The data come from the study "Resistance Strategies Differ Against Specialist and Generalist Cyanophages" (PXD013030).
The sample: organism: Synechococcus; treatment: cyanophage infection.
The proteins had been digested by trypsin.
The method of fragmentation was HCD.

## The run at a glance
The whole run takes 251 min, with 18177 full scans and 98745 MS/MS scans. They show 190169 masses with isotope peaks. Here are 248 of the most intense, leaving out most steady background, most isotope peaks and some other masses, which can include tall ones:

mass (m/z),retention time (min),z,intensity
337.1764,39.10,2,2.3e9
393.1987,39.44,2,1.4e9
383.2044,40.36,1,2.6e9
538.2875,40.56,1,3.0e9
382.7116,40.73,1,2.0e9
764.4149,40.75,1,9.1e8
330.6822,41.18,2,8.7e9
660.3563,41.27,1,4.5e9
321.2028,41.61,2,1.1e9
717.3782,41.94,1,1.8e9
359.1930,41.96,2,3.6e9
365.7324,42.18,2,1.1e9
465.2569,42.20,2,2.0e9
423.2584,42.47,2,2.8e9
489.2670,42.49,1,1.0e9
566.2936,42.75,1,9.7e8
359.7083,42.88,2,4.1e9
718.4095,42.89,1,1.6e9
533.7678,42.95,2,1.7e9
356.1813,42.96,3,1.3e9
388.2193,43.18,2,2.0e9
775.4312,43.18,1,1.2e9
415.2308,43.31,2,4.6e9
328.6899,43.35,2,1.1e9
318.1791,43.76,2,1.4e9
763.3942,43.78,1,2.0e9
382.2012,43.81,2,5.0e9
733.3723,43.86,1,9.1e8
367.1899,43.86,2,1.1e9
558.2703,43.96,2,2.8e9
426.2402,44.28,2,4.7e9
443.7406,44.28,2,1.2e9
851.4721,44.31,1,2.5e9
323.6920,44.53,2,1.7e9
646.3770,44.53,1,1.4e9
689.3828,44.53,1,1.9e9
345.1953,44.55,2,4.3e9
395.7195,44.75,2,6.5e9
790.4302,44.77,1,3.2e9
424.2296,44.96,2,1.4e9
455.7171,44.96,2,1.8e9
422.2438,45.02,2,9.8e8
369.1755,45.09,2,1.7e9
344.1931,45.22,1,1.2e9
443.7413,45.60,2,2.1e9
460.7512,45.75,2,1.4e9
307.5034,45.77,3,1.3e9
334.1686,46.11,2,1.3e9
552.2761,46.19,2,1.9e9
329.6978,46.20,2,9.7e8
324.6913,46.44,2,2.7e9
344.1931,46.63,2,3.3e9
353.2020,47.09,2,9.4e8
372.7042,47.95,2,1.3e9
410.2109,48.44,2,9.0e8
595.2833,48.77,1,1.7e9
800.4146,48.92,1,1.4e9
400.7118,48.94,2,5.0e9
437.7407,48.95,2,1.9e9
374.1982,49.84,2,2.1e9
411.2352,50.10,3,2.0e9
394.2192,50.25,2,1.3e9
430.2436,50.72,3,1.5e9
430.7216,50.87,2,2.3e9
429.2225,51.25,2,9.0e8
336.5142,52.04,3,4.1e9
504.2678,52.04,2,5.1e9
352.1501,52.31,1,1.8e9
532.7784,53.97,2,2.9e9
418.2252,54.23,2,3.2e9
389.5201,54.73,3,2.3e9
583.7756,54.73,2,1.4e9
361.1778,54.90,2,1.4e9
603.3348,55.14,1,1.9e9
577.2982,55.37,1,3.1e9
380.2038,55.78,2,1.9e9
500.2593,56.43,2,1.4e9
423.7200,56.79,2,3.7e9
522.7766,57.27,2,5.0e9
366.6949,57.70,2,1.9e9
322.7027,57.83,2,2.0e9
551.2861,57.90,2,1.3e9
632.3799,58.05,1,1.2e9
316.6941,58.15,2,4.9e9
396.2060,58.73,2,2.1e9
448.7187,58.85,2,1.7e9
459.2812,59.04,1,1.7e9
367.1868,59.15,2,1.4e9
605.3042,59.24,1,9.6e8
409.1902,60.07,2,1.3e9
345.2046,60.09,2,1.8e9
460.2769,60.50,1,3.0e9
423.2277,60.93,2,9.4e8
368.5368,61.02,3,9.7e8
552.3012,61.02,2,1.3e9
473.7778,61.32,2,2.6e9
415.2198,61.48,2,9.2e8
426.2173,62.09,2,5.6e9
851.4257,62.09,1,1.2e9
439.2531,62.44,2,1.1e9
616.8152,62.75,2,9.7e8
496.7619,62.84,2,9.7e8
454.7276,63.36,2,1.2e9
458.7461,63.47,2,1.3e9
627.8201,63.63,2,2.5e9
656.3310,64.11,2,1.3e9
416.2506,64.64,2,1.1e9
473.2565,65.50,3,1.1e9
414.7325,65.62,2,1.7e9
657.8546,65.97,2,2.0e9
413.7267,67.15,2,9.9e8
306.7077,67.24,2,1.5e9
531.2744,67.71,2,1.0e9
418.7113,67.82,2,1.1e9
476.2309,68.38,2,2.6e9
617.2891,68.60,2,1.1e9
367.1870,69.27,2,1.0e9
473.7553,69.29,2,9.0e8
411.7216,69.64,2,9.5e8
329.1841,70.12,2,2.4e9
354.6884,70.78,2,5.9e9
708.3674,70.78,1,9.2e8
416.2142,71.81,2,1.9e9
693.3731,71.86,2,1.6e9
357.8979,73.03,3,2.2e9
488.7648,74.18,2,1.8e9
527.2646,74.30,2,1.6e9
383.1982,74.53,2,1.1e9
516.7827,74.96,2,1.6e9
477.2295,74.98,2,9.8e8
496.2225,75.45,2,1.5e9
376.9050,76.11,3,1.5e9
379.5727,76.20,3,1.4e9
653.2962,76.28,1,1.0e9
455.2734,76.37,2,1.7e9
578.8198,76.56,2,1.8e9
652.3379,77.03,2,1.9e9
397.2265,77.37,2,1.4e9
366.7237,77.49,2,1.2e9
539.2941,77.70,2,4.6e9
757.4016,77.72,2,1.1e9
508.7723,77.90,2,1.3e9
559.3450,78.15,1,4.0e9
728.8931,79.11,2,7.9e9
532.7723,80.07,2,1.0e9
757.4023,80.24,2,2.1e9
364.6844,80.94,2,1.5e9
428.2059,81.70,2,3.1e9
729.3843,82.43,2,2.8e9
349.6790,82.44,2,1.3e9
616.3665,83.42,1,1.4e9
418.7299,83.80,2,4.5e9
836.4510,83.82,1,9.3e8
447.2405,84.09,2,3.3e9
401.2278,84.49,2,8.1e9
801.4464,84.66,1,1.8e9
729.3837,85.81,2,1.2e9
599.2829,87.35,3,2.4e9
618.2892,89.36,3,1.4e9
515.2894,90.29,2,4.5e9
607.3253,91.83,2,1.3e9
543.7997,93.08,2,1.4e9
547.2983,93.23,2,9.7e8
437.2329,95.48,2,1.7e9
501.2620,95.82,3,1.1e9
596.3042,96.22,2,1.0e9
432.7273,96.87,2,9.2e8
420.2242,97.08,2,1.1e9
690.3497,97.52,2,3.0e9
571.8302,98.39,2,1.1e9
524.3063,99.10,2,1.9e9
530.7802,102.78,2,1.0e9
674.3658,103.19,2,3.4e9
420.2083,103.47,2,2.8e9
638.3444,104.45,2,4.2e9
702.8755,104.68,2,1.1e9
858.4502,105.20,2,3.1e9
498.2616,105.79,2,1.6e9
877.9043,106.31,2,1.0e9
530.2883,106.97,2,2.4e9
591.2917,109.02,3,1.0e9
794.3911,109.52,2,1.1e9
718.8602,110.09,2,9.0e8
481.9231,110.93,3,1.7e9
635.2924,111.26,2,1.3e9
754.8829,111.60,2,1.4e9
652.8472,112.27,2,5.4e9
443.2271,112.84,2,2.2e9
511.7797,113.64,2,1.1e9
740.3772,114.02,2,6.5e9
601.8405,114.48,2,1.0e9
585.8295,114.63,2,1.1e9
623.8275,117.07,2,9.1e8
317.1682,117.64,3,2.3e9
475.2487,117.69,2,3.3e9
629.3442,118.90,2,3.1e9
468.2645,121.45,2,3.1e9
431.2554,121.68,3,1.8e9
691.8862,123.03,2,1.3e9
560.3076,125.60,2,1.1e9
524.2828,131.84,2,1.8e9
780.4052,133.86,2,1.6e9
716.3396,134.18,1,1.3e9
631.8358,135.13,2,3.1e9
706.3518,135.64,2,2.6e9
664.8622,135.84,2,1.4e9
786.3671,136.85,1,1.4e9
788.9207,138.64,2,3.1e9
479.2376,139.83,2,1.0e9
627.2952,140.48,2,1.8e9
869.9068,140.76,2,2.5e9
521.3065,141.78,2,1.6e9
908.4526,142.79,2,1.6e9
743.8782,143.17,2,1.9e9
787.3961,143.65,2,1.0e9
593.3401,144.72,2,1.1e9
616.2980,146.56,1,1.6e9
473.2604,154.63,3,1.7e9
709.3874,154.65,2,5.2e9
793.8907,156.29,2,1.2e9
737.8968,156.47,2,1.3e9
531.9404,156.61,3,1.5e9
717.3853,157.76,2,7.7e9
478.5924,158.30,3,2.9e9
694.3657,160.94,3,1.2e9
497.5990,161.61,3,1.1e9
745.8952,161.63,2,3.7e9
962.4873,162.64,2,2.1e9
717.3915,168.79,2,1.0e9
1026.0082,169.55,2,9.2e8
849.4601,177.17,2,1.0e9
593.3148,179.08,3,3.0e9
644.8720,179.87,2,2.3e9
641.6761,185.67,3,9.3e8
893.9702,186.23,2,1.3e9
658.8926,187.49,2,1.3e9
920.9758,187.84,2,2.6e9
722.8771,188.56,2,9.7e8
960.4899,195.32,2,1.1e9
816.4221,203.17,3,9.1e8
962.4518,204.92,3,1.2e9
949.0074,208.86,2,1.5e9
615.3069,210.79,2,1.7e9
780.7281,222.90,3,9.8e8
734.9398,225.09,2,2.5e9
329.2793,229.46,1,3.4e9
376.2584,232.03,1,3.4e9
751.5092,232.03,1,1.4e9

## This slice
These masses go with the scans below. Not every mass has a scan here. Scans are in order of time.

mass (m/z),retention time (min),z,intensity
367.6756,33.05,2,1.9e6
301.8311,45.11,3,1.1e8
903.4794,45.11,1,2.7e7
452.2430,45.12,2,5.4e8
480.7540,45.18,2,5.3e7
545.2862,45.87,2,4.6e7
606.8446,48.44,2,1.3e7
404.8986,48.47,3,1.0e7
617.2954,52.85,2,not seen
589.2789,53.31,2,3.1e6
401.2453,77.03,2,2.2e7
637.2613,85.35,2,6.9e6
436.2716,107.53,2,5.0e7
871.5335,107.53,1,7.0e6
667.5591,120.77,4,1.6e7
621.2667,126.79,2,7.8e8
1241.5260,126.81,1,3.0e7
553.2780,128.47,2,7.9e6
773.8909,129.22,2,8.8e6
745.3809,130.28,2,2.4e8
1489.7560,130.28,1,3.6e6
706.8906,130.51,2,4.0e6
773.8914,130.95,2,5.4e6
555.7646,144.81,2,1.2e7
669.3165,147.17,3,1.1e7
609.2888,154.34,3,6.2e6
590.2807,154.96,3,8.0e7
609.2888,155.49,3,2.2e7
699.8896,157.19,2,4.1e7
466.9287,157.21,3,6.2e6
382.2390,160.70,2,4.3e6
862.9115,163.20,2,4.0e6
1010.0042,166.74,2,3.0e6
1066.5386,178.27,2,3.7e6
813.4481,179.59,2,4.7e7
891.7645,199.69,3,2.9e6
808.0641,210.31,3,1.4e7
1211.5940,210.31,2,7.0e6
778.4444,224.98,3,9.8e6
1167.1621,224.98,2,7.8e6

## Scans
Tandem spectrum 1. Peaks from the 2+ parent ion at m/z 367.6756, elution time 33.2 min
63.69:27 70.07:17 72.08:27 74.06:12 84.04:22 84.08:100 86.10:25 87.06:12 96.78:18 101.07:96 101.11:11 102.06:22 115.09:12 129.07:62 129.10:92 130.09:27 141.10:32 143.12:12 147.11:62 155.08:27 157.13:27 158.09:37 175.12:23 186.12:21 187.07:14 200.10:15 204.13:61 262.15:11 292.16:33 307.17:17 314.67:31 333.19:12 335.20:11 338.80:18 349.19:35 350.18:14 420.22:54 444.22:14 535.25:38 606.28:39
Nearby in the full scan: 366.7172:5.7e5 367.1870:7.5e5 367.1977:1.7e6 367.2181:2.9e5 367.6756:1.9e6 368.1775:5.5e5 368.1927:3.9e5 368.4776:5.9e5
Candidate: QAGESSR, 65%; or another sequence or form, 35%
Assigned peaks: a1 101.07, y6 606.28, y5 535.25, y1-NH3 158.09, y1 175.12, immonium E-H2O 84.04, immonium E 102.06, b2 200.10, y2 262.15

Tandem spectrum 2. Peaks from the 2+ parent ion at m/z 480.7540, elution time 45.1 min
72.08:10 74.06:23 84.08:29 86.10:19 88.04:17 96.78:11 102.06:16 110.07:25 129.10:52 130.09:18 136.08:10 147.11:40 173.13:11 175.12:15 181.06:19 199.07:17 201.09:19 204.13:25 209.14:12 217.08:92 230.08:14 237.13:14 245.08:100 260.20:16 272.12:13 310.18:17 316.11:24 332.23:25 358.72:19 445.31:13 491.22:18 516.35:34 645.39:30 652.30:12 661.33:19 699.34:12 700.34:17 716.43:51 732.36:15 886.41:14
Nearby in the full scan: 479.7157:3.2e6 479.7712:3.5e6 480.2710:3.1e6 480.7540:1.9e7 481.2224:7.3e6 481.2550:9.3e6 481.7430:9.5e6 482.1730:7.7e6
Candidate: DEAEALK[+57.0215]K, 75%; or another sequence or form, 25%
Assigned peaks: b2 245.08, a2 217.08, y1-H2O 129.10, y6 716.43, y1 147.11, y4 516.35, y5 645.39, immonium K-NH3 84.08, y2 332.23, b3 316.11, int EA 201.09, immonium L/I 86.10, y6²⁺ 358.72, y1-NH3 130.09, a1 88.04, immonium E 102.06, y3 445.31, int AEA 272.12

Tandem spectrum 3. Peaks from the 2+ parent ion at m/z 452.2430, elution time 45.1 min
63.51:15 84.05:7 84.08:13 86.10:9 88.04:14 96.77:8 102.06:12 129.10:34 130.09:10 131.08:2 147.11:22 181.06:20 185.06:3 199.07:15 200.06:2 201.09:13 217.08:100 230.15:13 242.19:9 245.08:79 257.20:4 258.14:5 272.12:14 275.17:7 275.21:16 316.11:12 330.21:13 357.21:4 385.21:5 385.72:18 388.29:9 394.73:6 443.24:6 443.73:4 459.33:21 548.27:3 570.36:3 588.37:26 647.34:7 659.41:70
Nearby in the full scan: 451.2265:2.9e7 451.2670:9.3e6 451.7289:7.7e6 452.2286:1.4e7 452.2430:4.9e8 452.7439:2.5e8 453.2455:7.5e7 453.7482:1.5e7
Candidate: DEAEALKK, 99%
Assigned peaks: a2 217.08, b2 245.08, y6 659.41, y1-H2O 129.10, y5 588.37, y1 147.11, y4 459.33, y7-H2O²⁺ 385.72, y2 275.21, int AEA 272.12, a1 88.04, int EA 201.09, immonium K-NH3 84.08, y6²⁺ 330.21, b3 316.11, immonium E 102.06, y1-NH3 130.09, int LK 242.19, immonium L/I 86.10, y3 388.29, immonium E-H2O 84.05, prec-H2O²⁺ 443.24, y7²⁺ 394.73, int AEAL 385.21, y2-H2O 257.20, y5-H2O 570.36

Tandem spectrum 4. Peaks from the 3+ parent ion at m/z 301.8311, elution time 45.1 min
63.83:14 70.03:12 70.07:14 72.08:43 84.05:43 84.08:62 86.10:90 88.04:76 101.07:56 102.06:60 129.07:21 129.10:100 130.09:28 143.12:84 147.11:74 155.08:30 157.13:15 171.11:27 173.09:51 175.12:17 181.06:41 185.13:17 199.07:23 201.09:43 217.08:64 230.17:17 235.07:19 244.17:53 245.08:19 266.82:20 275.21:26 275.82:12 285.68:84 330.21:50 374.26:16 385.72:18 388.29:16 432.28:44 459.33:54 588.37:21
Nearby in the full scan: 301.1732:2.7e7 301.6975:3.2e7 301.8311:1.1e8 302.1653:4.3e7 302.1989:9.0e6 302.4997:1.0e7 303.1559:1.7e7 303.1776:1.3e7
Same neutral mass as scan 3, at another charge and at about the same time. Recurring here: scan 3's b2, y1, y2, y3, y4, y5 and y6²⁺.
Candidate: DEAEALKK, 99%
Assigned peaks: y1-H2O 129.10, immonium L/I 86.10, y5-H2O²⁺ 285.68, a1 88.04, y1 147.11, a2 217.08, immonium K-NH3 84.08, immonium E 102.06, y4 459.33, int EA-CO 173.09, y6²⁺ 330.21, int EA 201.09, immonium E-H2O 84.05, y1-NH3 130.09, y2 275.21, y5 588.37, b2 245.08, y7-H2O²⁺ 385.72, y4²⁺ 230.17, int AL 185.13, y3 388.29, int AL-CO 157.13

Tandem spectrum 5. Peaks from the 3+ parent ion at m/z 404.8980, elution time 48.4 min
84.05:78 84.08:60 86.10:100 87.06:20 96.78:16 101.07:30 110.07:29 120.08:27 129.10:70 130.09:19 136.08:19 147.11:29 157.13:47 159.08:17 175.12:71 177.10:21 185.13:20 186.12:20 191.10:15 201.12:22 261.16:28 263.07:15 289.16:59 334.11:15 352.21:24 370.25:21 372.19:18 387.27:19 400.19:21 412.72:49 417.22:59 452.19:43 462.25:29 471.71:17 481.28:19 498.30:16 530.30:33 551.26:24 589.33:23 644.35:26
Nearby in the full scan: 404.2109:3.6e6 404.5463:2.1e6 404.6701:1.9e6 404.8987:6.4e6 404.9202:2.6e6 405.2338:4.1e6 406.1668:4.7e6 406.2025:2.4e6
Candidate: KLQQANLQNR, 99%
Assigned peaks: immonium L/I 86.10, immonium Q-NH3 84.05, y1 175.12, immonium K-NH3 84.08, y3 417.22, y2 289.16, y4 530.30, immonium Q 101.07, y5 644.35, b3 370.25, y3-NH3 400.19, immonium N 87.06, b4-NH3 481.28, b4 498.30

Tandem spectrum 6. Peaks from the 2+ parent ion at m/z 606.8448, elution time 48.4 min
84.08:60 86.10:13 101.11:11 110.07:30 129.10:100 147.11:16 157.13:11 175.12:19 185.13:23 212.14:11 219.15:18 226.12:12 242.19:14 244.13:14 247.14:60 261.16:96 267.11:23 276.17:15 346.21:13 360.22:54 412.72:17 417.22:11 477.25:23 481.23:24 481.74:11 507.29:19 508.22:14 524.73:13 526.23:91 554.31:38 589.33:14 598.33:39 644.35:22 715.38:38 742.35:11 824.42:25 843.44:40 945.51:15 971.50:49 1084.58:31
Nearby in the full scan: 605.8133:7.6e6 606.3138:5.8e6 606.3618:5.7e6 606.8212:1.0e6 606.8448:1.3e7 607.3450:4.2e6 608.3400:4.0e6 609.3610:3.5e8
Same neutral mass as scan 5, at another charge and at about the same time. Recurring here: that scan's y1, y3 and y5.
Candidate: KLQQANLQNR, 99%
Assigned peaks: immonium K-NH3 84.08, y8 971.50, y7 843.44, prec-NH3²⁺ 598.33, y6 715.38, y9 1084.58, y5 644.35, y1 175.12, b5-H2O²⁺ 276.17, b2 242.19, immonium L/I 86.10, y3 417.22, a1 101.11

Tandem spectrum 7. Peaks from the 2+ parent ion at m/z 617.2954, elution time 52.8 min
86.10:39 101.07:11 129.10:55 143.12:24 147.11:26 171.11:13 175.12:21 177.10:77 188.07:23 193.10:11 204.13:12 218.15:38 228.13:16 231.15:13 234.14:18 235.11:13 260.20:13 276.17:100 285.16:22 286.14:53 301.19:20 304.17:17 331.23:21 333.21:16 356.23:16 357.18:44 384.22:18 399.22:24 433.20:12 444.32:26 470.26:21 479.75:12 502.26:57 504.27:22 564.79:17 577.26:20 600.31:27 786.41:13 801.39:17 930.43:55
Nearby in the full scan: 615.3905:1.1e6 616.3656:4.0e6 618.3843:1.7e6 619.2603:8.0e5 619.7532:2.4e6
Candidate: [+57.0215]-FVEGNSQNPGK, 70%; or another sequence or form, 30%
Assigned peaks: a2 276.17, a1 177.10, y9 930.43, y1-H2O 129.10, int VEG 286.14, y1 147.11, y3 301.19, y8 801.39, b2 304.17, b3 433.20, y2 204.13, immonium Q 101.07

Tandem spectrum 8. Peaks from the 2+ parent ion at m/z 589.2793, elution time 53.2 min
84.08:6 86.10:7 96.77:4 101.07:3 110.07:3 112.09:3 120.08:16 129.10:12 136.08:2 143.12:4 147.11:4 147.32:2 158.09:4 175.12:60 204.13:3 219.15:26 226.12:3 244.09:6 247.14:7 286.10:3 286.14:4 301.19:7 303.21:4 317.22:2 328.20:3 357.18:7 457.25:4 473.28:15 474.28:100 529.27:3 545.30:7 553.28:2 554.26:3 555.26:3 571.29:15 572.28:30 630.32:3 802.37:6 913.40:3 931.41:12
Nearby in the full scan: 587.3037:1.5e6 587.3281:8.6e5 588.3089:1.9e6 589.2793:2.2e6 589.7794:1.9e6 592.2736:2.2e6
Candidate: FVEGN[+0.9840]SQNPGK, 85%; or another sequence or form, 15%
Assigned peaks: a2 219.15, immonium F 120.08, y9 931.41, y1-H2O 129.10, b2 247.14, y3 301.19, y8 802.37, immonium K-NH3 84.08, int VEG 286.14, y1 147.11, immonium Q 101.07, y6 630.32, y9-H2O 913.40, y2 204.13

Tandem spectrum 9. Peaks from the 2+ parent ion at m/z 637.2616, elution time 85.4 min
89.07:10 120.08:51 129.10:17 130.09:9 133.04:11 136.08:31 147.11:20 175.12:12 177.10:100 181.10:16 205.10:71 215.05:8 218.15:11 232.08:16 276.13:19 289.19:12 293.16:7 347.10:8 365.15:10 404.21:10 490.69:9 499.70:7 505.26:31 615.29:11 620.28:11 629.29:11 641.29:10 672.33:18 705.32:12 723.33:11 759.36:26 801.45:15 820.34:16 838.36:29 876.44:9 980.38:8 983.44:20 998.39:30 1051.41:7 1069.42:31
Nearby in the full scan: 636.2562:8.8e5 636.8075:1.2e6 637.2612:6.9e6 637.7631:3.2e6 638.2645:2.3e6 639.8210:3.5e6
Candidate: GFAC[+57.0215]DW[+31.9898]TDAAK, 90%
Assigned peaks: a2 177.10, b2 205.10, immonium F 120.08, y5 505.26, y9 1069.42, y8 998.39, y7 838.36, y1 147.11, b3 276.13, y1-H2O 129.10, int AC[+57.0215] 232.08, y7-H2O 820.34, y3 289.19, y6-H2O 705.32, y6 723.33, immonium C(cam) 133.04, y2 218.15, y4 404.21, y8-H2O²⁺ 490.69, y1-NH3 130.09, int AC[+57.0215]D 347.10, y8-H2O 980.38, y8²⁺ 499.70, y9-H2O 1051.41

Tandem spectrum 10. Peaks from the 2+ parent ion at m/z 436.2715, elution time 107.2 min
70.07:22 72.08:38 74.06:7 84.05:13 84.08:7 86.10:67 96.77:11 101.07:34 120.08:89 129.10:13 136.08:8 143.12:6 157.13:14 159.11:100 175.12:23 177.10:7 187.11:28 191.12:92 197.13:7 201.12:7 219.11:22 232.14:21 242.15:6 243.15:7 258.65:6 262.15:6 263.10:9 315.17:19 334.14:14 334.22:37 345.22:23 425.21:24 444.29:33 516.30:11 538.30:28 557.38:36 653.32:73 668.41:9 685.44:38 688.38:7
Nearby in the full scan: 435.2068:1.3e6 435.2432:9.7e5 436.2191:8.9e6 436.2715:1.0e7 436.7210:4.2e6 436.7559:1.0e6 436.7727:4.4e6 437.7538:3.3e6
Candidate: SVQLVLGR, 99%
Assigned peaks: a2 159.11, immonium L/I 86.10, immonium V 72.08, y6 685.44, y5 557.38, immonium Q 101.07, y4 444.29, b2 187.11, y3 345.22, y1 175.12, y2 232.14, b3 315.17, immonium Q-NH3 84.05, y6-NH3 668.41, int QL 242.15
Further peaks fit a co-eluting peptide: AFDIYSR/2 at m/z 436.22, with b2 219.11, y2 262.15, b3 334.14, y3 425.21, y4 538.30, y5 653.32

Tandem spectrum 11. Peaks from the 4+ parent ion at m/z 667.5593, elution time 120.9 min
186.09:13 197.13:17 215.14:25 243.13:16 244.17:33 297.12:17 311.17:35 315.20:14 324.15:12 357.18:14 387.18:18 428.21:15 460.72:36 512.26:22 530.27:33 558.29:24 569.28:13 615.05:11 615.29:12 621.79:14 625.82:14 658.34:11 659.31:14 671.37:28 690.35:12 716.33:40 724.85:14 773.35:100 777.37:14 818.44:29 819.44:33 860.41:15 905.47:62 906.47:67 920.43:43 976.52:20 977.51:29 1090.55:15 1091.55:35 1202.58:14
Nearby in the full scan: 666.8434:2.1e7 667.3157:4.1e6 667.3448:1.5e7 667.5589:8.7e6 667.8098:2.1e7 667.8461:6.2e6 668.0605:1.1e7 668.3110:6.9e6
Candidate: no confident match

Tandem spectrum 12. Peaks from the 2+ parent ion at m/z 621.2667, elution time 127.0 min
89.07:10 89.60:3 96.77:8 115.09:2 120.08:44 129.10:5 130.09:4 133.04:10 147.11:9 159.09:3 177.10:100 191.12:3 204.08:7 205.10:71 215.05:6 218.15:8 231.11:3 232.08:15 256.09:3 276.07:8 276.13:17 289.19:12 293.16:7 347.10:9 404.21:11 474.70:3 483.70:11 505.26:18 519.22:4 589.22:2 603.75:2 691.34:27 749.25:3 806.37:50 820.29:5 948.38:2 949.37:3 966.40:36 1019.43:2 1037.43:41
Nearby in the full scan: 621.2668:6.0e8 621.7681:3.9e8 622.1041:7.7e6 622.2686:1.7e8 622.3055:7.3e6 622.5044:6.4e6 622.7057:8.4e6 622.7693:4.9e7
Against scan 9, the neutral mass is about 31.99 Da lighter. The peaks in common include that scan's b2, b3, y1, y2, y3, y4 and y5. Shifted by that mass, divided by the ion's charge: scan 9's y6 to 691.34, y7 to 806.37, y8 to 966.40, y8²⁺ to 483.70, y9 to 1037.43.
Candidate: GFAC[+57.0215]DWTDAAK, 99%
Assigned peaks: a2 177.10, b2 205.10, y7 806.37, immonium F 120.08, y9 1037.43, y8 966.40, y6 691.34, y5 505.26, b3 276.13, int AC[+57.0215] 232.08, y3 289.19, y8²⁺ 483.70, y4 404.21, immonium C(cam) 133.04, int AC[+57.0215]D 347.10, y1 147.11, y2 218.15, int C[+57.0215]D 276.07, int AC[+57.0215]-CO 204.08, y1-H2O 129.10, y1-NH3 130.09, y9²⁺ 519.22, immonium W 159.09, y8-NH3 949.37, y8-H2O²⁺ 474.70, y9-H2O 1019.43, y8-H2O 948.38

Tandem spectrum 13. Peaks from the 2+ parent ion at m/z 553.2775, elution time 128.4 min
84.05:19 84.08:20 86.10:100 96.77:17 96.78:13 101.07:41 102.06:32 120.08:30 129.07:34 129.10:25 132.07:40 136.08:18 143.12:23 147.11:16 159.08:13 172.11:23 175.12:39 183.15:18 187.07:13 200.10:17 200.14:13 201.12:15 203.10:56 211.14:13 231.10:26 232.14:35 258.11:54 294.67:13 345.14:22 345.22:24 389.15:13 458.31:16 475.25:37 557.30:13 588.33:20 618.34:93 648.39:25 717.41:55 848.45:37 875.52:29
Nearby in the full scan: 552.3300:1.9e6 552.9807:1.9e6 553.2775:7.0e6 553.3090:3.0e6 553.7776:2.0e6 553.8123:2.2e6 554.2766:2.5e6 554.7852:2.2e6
Candidate: AGEMVC[+57.0215]LIGR, 99%
Assigned peaks: immonium L/I 86.10, y5 618.34, y6 717.41, b3 258.11, a2 101.07, y1 175.12, y7 848.45, y2 232.14, b2 129.07, immonium E 102.06, y3 345.22, immonium E-H2O 84.05, y4 458.31, int GE 187.07, int GE-CO 159.08, b4 389.15

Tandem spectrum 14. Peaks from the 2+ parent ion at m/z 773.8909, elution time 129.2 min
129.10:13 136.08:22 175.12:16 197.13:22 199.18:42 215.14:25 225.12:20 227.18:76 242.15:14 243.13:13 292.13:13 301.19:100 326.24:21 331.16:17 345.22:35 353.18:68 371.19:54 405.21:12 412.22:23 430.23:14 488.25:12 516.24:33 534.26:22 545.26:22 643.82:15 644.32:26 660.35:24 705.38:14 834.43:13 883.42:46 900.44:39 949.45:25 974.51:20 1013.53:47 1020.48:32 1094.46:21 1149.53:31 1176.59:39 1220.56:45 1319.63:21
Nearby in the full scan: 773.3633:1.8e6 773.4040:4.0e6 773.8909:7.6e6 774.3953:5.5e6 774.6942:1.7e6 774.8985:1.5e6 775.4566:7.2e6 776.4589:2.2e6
Candidate: unidentified

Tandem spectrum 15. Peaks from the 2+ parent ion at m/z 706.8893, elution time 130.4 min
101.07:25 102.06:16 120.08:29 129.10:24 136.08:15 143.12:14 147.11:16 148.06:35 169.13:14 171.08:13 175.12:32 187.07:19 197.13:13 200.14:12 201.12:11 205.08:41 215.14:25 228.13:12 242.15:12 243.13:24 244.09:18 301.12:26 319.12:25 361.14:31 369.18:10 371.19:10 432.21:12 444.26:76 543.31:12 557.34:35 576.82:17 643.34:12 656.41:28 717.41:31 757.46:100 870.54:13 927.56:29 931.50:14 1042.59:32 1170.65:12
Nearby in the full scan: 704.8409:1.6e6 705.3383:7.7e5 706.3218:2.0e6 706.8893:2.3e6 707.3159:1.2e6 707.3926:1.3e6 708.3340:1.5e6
Candidate: LEQDGITVIPTAR, 99%
Assigned peaks: y7 757.46, y4 444.26, y5 557.34, y1 175.12, y10 1042.59, y9 927.56, y6 656.41, int QDG 301.12, immonium Q 101.07, a2 215.14, b2 243.13, int QD 244.09, y11-H2O²⁺ 576.82, immonium E 102.06, y8 870.54, y11 1170.65, int TV 201.12, b3 371.19

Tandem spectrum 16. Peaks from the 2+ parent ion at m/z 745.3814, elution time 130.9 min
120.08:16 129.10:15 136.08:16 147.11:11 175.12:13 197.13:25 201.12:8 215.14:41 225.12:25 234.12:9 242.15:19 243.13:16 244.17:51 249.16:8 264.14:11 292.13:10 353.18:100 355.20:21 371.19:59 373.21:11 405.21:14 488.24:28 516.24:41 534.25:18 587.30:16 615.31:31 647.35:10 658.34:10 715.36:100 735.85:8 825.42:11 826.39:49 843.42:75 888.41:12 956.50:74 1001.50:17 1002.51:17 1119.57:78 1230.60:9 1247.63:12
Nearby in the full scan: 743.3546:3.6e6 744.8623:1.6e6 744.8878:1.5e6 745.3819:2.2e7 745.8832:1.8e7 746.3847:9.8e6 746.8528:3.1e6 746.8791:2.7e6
Candidate: ELQYLQGAVDEPK, 99%
Assigned peaks: y7 715.36, b3-H2O 353.18, y10 1119.57, y8 843.42, y9 956.50, b3 371.19, y2 244.17, y8-NH3 826.39, b4-H2O 516.24, a2 215.14, y11-H2O²⁺ 615.31, y4 488.24, b2-H2O 225.12, y3-H2O 355.20, int LQ 242.15, b4 534.25, b2 243.13, y5 587.30, immonium Y 136.08, y1-H2O 129.10, int LQY 405.21, y11 1247.63, y1 147.11, y3 373.21, y8-H2O 825.42, int QY-CO 264.14, int QY 292.13, y6 658.34, y11-NH3 1230.60

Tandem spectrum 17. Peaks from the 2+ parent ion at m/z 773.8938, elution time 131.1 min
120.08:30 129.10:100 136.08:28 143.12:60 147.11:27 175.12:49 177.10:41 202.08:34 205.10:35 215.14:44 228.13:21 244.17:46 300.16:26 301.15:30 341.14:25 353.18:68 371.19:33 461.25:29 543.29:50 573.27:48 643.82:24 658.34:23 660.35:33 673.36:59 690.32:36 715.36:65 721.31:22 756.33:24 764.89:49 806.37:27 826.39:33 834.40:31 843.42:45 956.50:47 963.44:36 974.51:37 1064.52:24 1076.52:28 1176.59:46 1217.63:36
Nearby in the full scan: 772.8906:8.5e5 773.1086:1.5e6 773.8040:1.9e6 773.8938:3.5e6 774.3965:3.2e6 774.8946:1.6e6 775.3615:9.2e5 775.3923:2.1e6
Candidate: unassigned

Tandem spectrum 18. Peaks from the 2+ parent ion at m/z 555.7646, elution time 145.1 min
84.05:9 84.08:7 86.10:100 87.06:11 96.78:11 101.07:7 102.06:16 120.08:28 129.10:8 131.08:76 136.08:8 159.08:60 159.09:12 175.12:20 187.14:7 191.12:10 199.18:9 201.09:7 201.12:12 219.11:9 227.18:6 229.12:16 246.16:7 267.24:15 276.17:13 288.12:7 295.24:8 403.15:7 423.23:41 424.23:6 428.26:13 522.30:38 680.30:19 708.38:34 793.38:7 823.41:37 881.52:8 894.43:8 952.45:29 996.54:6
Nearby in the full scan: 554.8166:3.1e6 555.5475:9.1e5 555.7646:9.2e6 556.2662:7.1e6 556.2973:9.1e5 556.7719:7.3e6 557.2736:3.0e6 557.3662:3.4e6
Candidate: SAEDWVFTR, 99%
Assigned peaks: a2 131.08, b2 159.08, y3 423.23, y4 522.30, y6 823.41, y5 708.38, y7 952.45, immonium F 120.08, y1 175.12, immonium E 102.06, y2 276.17, immonium W 159.09, immonium E-H2O 84.05, int AE 201.09, b3 288.12, b4 403.15

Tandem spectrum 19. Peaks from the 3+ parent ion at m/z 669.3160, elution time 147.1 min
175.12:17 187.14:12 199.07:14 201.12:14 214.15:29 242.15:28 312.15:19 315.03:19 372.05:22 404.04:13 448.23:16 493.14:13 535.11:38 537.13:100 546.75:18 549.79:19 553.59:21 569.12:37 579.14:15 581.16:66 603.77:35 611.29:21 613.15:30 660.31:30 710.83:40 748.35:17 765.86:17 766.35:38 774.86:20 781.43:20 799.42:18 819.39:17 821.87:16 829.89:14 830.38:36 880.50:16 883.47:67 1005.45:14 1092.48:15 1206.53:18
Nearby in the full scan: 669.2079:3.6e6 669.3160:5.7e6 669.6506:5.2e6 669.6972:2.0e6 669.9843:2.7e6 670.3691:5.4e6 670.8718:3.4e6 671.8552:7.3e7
Candidate: ESIQQTLNSGEAHYWSR, 99%
Assigned peaks: y12²⁺ 710.83, y13-NH3²⁺ 766.35, y14-NH3²⁺ 830.38, y10²⁺ 603.77, y11²⁺ 660.31, int IQ-CO 214.15, int IQ 242.15, y4 611.29, y13²⁺ 774.86, b3-H2O 312.15, y9²⁺ 546.75, y10 1206.53, y1 175.12, y5 748.35, y13-H2O²⁺ 765.86, y6 819.39, y3 448.23, y9 1092.48, y14-H2O²⁺ 829.89, y8 1005.45, int SI 201.12, b2-H2O 199.07

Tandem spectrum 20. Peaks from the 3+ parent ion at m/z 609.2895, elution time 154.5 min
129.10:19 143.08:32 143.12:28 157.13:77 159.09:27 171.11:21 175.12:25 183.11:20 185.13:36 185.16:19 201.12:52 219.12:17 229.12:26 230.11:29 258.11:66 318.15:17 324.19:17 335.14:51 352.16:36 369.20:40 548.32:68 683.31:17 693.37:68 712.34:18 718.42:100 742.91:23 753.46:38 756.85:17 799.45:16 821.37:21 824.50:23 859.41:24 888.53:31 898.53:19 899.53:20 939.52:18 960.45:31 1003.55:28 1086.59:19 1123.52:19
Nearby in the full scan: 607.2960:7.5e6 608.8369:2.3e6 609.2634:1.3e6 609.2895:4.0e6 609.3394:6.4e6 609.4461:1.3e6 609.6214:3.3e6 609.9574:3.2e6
Candidate: ALEFNQYTFEVDH[+57.0215]R, 90%
Assigned peaks: a2 157.13, y2 369.20, b2 185.13, y7 960.45, y1 175.12, y6 859.41, y12²⁺ 821.37, y8 1123.52, y5 712.34, y10²⁺ 683.31, y11²⁺ 756.85

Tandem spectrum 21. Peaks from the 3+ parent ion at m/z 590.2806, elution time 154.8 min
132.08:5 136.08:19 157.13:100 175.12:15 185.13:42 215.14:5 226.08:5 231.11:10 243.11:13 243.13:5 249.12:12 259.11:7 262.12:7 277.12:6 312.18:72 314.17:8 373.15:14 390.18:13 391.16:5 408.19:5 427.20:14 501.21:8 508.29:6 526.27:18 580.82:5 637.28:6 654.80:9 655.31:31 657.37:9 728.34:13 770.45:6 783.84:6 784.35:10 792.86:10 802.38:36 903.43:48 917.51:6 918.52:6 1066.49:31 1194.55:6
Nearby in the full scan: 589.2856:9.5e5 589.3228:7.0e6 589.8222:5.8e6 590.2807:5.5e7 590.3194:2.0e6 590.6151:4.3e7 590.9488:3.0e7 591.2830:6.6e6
Compared with scan 20, the neutral mass is about 57.03 Da lighter. Shared peaks include that scan's b2 and y1. Shifted by that mass: that scan's y2 to 312.18, y5 to 655.31, y6 to 802.38, y7 to 903.43, y8 to 1066.49.
Candidate: ALEFNQYTFEVDHR, 99%
Assigned peaks: a2 157.13, y2 312.18, y7 903.43, b2 185.13, y6 802.38, y8 1066.49, y5 655.31, immonium Y 136.08, y4 526.27, y1 175.12, int EFN-H2O 373.15, y3 427.20, y11²⁺ 728.34, int NQ 243.11, int FNQ 390.18, int TF 249.12, int TF-H2O 231.11, y12²⁺ 792.86, y10²⁺ 654.80, b3 314.17, int FN 262.12, int EF-H2O 259.11, y9 1194.55, int EF 277.12, int LE-CO 215.14, int EFN 391.16, int LE 243.13

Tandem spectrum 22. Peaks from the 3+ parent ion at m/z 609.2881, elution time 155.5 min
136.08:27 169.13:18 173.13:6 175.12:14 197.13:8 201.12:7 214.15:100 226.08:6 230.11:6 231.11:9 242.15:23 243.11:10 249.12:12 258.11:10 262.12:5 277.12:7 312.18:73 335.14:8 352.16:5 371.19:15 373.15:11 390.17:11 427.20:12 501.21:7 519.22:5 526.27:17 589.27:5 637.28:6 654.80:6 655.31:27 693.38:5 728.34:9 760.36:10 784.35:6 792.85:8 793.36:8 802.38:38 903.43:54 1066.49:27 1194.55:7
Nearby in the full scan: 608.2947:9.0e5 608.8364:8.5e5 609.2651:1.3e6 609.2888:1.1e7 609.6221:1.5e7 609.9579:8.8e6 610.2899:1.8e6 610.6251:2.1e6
Compared with scan 21, this peptide measures about 57.02 Da heavier. Shared peaks include scan 21's y5, y6, y7, y8, y9, y10²⁺, y11²⁺ and y12²⁺. Moved by the same mass: scan 21's b2 to 242.15, b3 to 371.19.
Candidate: [+57.0215]-ALEFNQYTFEVDHR, 70%; or another sequence or form, 30%
Assigned peaks: a2 214.15, y2 312.18, y7 903.43, y6 802.38, immonium Y 136.08, y5 655.31, y8 1066.49, b2 242.15, y4 526.27, b3 371.19, y1 175.12, int TF 249.12, y3 427.20, int FNQ 390.17, b6 760.36, int NQ 243.11, int TF-H2O 231.11, y11²⁺ 728.34, y12²⁺ 792.85, y9 1194.55, int EF 277.12, y10²⁺ 654.80, y12-NH3²⁺ 784.35, int EFNQ 519.22, y9-NH3²⁺ 589.27, int FN 262.12

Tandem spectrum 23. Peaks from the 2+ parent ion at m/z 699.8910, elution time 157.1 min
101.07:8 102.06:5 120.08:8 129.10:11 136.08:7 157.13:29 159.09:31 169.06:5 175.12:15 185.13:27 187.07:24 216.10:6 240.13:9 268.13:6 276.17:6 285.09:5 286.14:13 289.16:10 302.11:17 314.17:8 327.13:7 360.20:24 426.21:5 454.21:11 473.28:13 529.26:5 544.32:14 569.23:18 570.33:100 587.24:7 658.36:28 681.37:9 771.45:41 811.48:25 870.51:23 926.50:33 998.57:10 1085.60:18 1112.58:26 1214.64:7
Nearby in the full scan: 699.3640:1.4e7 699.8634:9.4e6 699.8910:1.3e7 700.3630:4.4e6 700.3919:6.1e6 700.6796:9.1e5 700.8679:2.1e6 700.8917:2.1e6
Candidate: ALESQVLNAIGQR, 99%
Assigned peaks: y7 771.45, a2 157.13, y6 658.36, b2 185.13, y3 360.20, y8 870.51, y10 1085.60, y1 175.12, y5 544.32, y4 473.28, y9 998.57, b3 314.17, immonium Q 101.07, y11 1214.64, int SQ 216.10, immonium E 102.06, b5 529.26
Further peaks fit a co-eluting peptide: EGVWDLQPAINR/2 at m/z 699.36, with b2 187.07, b3 286.14, y2 289.16, y5 570.33, b5 587.24, y7 811.48, y8 926.50, y9 1112.58

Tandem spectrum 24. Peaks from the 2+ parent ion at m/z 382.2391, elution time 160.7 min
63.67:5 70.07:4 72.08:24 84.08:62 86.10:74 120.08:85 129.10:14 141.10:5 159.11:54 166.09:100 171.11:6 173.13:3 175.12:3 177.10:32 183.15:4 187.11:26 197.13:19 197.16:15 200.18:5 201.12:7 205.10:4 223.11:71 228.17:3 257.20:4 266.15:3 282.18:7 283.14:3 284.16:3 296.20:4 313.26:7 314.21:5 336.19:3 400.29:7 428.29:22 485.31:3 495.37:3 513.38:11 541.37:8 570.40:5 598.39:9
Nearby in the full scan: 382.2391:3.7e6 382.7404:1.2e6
Candidate: KVSILGF, 90%
Assigned peaks: y1 166.09, immonium F 120.08, immonium L/I 86.10, y2 223.11, immonium K-NH3 84.08, int VS-CO 159.11, int VS 187.11, immonium V 72.08, b4 428.29, a5 513.38, b6 598.39, b5 541.37, int SI 201.12, a4 400.29, int LG 171.11, a2 200.18, a6 570.40, int SIL 314.21, int SIL-H2O 296.20, y2-H2O 205.10, int SI-CO 173.13, b2 228.17, y3 336.19

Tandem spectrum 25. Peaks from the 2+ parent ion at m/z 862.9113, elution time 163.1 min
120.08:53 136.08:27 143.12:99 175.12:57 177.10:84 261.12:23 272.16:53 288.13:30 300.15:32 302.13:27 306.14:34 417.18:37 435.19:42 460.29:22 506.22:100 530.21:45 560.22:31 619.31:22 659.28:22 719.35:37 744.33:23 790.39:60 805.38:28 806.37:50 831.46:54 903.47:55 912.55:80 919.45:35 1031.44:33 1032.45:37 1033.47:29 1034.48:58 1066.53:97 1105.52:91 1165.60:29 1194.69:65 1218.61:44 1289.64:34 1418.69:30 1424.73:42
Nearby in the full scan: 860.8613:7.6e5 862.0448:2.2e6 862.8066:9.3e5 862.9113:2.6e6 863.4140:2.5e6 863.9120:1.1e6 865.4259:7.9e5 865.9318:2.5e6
Candidate: SDVEEVYLADRPANF, 90%
Assigned peaks: y9 1066.53, y7 790.39, y8 903.47, immonium F 120.08, y6 719.35, int LAD 300.15, b5 560.22, y10 1165.60, immonium Y 136.08, b3 302.13, b6 659.28

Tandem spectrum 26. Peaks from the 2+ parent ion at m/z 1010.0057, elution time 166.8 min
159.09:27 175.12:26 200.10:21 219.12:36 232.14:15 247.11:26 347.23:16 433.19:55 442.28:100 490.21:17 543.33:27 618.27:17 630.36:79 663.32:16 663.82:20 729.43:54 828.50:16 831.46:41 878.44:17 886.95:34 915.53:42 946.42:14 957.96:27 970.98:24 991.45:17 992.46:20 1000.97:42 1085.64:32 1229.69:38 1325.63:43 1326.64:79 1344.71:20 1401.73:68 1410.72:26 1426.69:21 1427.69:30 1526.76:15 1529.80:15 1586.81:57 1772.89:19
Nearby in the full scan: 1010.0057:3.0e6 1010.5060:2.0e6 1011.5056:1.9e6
Candidate: M[+15.9949]VWGQGDGSGLSVVSTPLGR, 99%
Assigned peaks: y4 442.28, y6 630.36, y15 1401.73, y17 1586.81, b3 433.19, y7 729.43, y9 915.53, y13 1229.69, a2 219.12, y18²⁺ 886.95, y11 1085.64, y5 543.33, immonium W 159.09, y1 175.12, b2 247.11, y14 1344.71, y18 1772.89, b4 490.21, b5 618.27, y18-NH3²⁺ 878.44, y8 828.50, y2 232.14, y16 1529.80

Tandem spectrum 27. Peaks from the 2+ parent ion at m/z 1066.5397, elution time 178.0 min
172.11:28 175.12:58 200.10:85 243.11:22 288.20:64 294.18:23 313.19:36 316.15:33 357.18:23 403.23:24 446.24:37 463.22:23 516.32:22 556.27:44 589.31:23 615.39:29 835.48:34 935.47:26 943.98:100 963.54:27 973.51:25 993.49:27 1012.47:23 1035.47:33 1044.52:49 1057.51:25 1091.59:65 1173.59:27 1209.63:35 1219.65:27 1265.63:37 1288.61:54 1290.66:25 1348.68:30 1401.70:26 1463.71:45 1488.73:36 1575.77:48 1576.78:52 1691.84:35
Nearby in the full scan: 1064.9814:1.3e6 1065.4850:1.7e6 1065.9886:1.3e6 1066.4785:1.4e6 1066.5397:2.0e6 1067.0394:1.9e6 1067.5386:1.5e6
Candidate: [+57.0215]-AAIQDLDEQGAQGYVLDLR, 70%; or another sequence or form, 30%
Assigned peaks: b2 200.10, y10 1091.59, y2 288.20, y1 175.12, y14 1576.78, y13 1463.71, b5 556.27, b3 313.19, y15 1691.84, y7 835.48, y12 1348.68, y5 615.39, a2 172.11, y18-H2O²⁺ 993.49, y8 963.54, y11 1219.65, prec-H2O²⁺ 1057.51, y3 403.23, int IQD 357.18, y4 516.32

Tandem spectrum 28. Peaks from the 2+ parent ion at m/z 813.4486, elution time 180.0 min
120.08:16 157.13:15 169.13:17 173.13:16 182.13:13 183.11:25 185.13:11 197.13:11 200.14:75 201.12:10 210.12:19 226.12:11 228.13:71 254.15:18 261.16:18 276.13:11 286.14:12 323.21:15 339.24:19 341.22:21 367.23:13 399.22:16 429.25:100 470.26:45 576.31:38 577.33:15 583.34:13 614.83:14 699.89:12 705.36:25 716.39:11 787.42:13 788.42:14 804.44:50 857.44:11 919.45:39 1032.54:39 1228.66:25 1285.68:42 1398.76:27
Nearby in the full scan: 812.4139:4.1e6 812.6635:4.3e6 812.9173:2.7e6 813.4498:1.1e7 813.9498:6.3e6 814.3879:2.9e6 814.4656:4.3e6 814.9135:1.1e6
Candidate: no reliable match

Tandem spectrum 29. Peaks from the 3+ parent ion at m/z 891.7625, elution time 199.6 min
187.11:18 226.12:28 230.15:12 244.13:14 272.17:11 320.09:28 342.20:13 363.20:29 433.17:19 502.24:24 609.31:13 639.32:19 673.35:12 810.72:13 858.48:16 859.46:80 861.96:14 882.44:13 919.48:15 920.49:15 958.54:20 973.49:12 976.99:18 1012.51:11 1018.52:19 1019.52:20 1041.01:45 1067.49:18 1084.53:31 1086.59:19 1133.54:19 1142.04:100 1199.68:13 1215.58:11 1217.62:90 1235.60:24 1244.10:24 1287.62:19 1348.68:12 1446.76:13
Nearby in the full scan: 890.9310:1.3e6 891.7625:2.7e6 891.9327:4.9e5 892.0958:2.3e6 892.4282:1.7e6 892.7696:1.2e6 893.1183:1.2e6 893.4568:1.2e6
Candidate: VSGFN[+0.9840]SGADDYLTKPFDLEELQAR, 99%
Assigned peaks: y20²⁺ 1142.04, y10 1217.62, y18²⁺ 1041.01, y19²⁺ 1084.53, b3-H2O 226.12, y22²⁺ 1244.10, y20-NH3²⁺ 1133.54, y23²⁺ 1287.62, y16²⁺ 976.99, b2 187.11, y7 858.48, y15²⁺ 919.48, b3 244.13, y14²⁺ 861.96, y12 1446.76, y10²⁺ 609.31, y21³⁺ 810.72, y8 973.49, int TK 230.15, y11²⁺ 673.35, y21²⁺ 1215.58, y17²⁺ 1012.51

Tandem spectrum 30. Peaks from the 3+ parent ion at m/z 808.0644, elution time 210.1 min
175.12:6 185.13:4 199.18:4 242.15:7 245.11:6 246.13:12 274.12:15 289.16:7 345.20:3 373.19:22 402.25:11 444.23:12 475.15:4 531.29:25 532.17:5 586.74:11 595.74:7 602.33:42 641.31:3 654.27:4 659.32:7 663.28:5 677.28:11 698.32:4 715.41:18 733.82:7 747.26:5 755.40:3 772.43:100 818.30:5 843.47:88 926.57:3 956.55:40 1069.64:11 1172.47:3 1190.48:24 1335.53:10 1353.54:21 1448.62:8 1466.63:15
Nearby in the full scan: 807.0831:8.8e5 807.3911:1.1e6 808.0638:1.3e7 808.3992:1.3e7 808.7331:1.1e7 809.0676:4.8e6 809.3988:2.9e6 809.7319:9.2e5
Candidate: C[+57.0215]LVAGGTGPM[+15.9949]DDYLIAGLAEINR, 95%
Assigned peaks: y7 772.43, y8 843.47, y5 602.33, y9 956.55, y4 531.29, b12 1190.48, b3 373.19, b13 1353.54, y6 715.41, b14 1466.63, b2 274.12, a2 246.13, b4 444.23, y3 402.25, y10 1069.64, b13-H2O 1335.53, b14-H2O 1448.62, y2 289.16, int IAG 242.15, b7 659.32, y1 175.12, int PM[+15.9949]DD 475.15, b8-H2O 698.32, int IA 185.13, a3 345.20, y7-NH3 755.40, b7-H2O 641.31, b12-H2O 1172.47

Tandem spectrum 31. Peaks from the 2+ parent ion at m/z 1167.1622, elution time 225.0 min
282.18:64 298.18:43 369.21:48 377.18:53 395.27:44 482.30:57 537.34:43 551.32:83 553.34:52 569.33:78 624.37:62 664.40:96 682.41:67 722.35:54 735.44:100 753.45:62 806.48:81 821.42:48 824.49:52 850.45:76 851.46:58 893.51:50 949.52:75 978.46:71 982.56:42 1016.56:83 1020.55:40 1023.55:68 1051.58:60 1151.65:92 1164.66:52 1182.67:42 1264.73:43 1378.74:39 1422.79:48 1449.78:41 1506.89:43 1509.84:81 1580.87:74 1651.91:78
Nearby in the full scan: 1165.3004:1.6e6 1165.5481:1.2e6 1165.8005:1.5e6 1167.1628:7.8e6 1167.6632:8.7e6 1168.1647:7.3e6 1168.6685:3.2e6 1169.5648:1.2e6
Candidate: TVSPLALAASSAIKPVTFNYVAL, 90%
Assigned peaks: b8-H2O 735.44, b7-H2O 664.40, y10 1151.65, b6-H2O 551.32, b20²⁺ 1016.56, b9-H2O 806.48, y14 1509.84, b6 569.33, y16 1651.91, y15 1580.87, y9 1023.55, b7 682.41, int PLA 282.18, b8 753.45, b12-H2O 1051.58, int PVTFNY 722.35, int NYV 377.18, b9 824.49, b13-H2O 1164.66, b10-H2O 893.51, int SPLA 369.21, y13 1422.79, int PLAL 395.27, int PLALAA 537.34, int SPL 298.18, y11 1264.73, b16 1506.89, b13 1182.67

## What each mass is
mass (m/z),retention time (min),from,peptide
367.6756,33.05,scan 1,QAGESSR (uncertain)
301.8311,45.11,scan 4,DEAEALKK
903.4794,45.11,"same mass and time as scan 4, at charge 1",DEAEALKK
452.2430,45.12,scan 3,DEAEALKK
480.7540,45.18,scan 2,DEAEALK[+57.0215]K (uncertain)
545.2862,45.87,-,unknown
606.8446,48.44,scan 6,KLQQANLQNR
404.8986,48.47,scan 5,KLQQANLQNR
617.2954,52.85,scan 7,[+57.0215]-FVEGNSQNPGK (uncertain)
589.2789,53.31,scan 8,FVEGN[+0.9840]SQNPGK
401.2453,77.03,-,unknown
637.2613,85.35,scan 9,GFAC[+57.0215]DW[+31.9898]TDAAK
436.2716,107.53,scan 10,SVQLVLGR
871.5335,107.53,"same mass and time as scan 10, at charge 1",SVQLVLGR
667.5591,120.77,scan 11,unknown
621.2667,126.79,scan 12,GFAC[+57.0215]DWTDAAK
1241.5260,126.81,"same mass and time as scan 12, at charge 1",GFAC[+57.0215]DWTDAAK
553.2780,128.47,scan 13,AGEMVC[+57.0215]LIGR
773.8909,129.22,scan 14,unknown
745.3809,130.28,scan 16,ELQYLQGAVDEPK
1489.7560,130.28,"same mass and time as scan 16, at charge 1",ELQYLQGAVDEPK
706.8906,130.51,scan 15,LEQDGITVIPTAR
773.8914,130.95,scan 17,unknown
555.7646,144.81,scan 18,SAEDWVFTR
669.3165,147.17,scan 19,ESIQQTLNSGEAHYWSR
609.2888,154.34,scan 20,ALEFNQYTFEVDH[+57.0215]R
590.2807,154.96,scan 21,ALEFNQYTFEVDHR
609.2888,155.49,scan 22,[+57.0215]-ALEFNQYTFEVDHR (uncertain)
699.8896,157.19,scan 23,ALESQVLNAIGQR
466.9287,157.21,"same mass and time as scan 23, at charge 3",ALESQVLNAIGQR
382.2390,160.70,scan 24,KVSILGF
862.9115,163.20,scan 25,SDVEEVYLADRPANF
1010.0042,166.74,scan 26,M[+15.9949]VWGQGDGSGLSVVSTPLGR
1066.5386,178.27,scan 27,[+57.0215]-AAIQDLDEQGAQGYVLDLR (uncertain)
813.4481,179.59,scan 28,unknown
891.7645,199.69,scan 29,VSGFN[+0.9840]SGADDYLTKPFDLEELQAR
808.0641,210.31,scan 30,C[+57.0215]LVAGGTGPM[+15.9949]DDYLIAGLAEINR
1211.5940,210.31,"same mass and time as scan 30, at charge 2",C[+57.0215]LVAGGTGPM[+15.9949]DDYLIAGLAEINR
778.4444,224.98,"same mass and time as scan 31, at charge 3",TVSPLALAASSAIKPVTFNYVAL
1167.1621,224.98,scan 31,TVSPLALAASSAIKPVTFNYVAL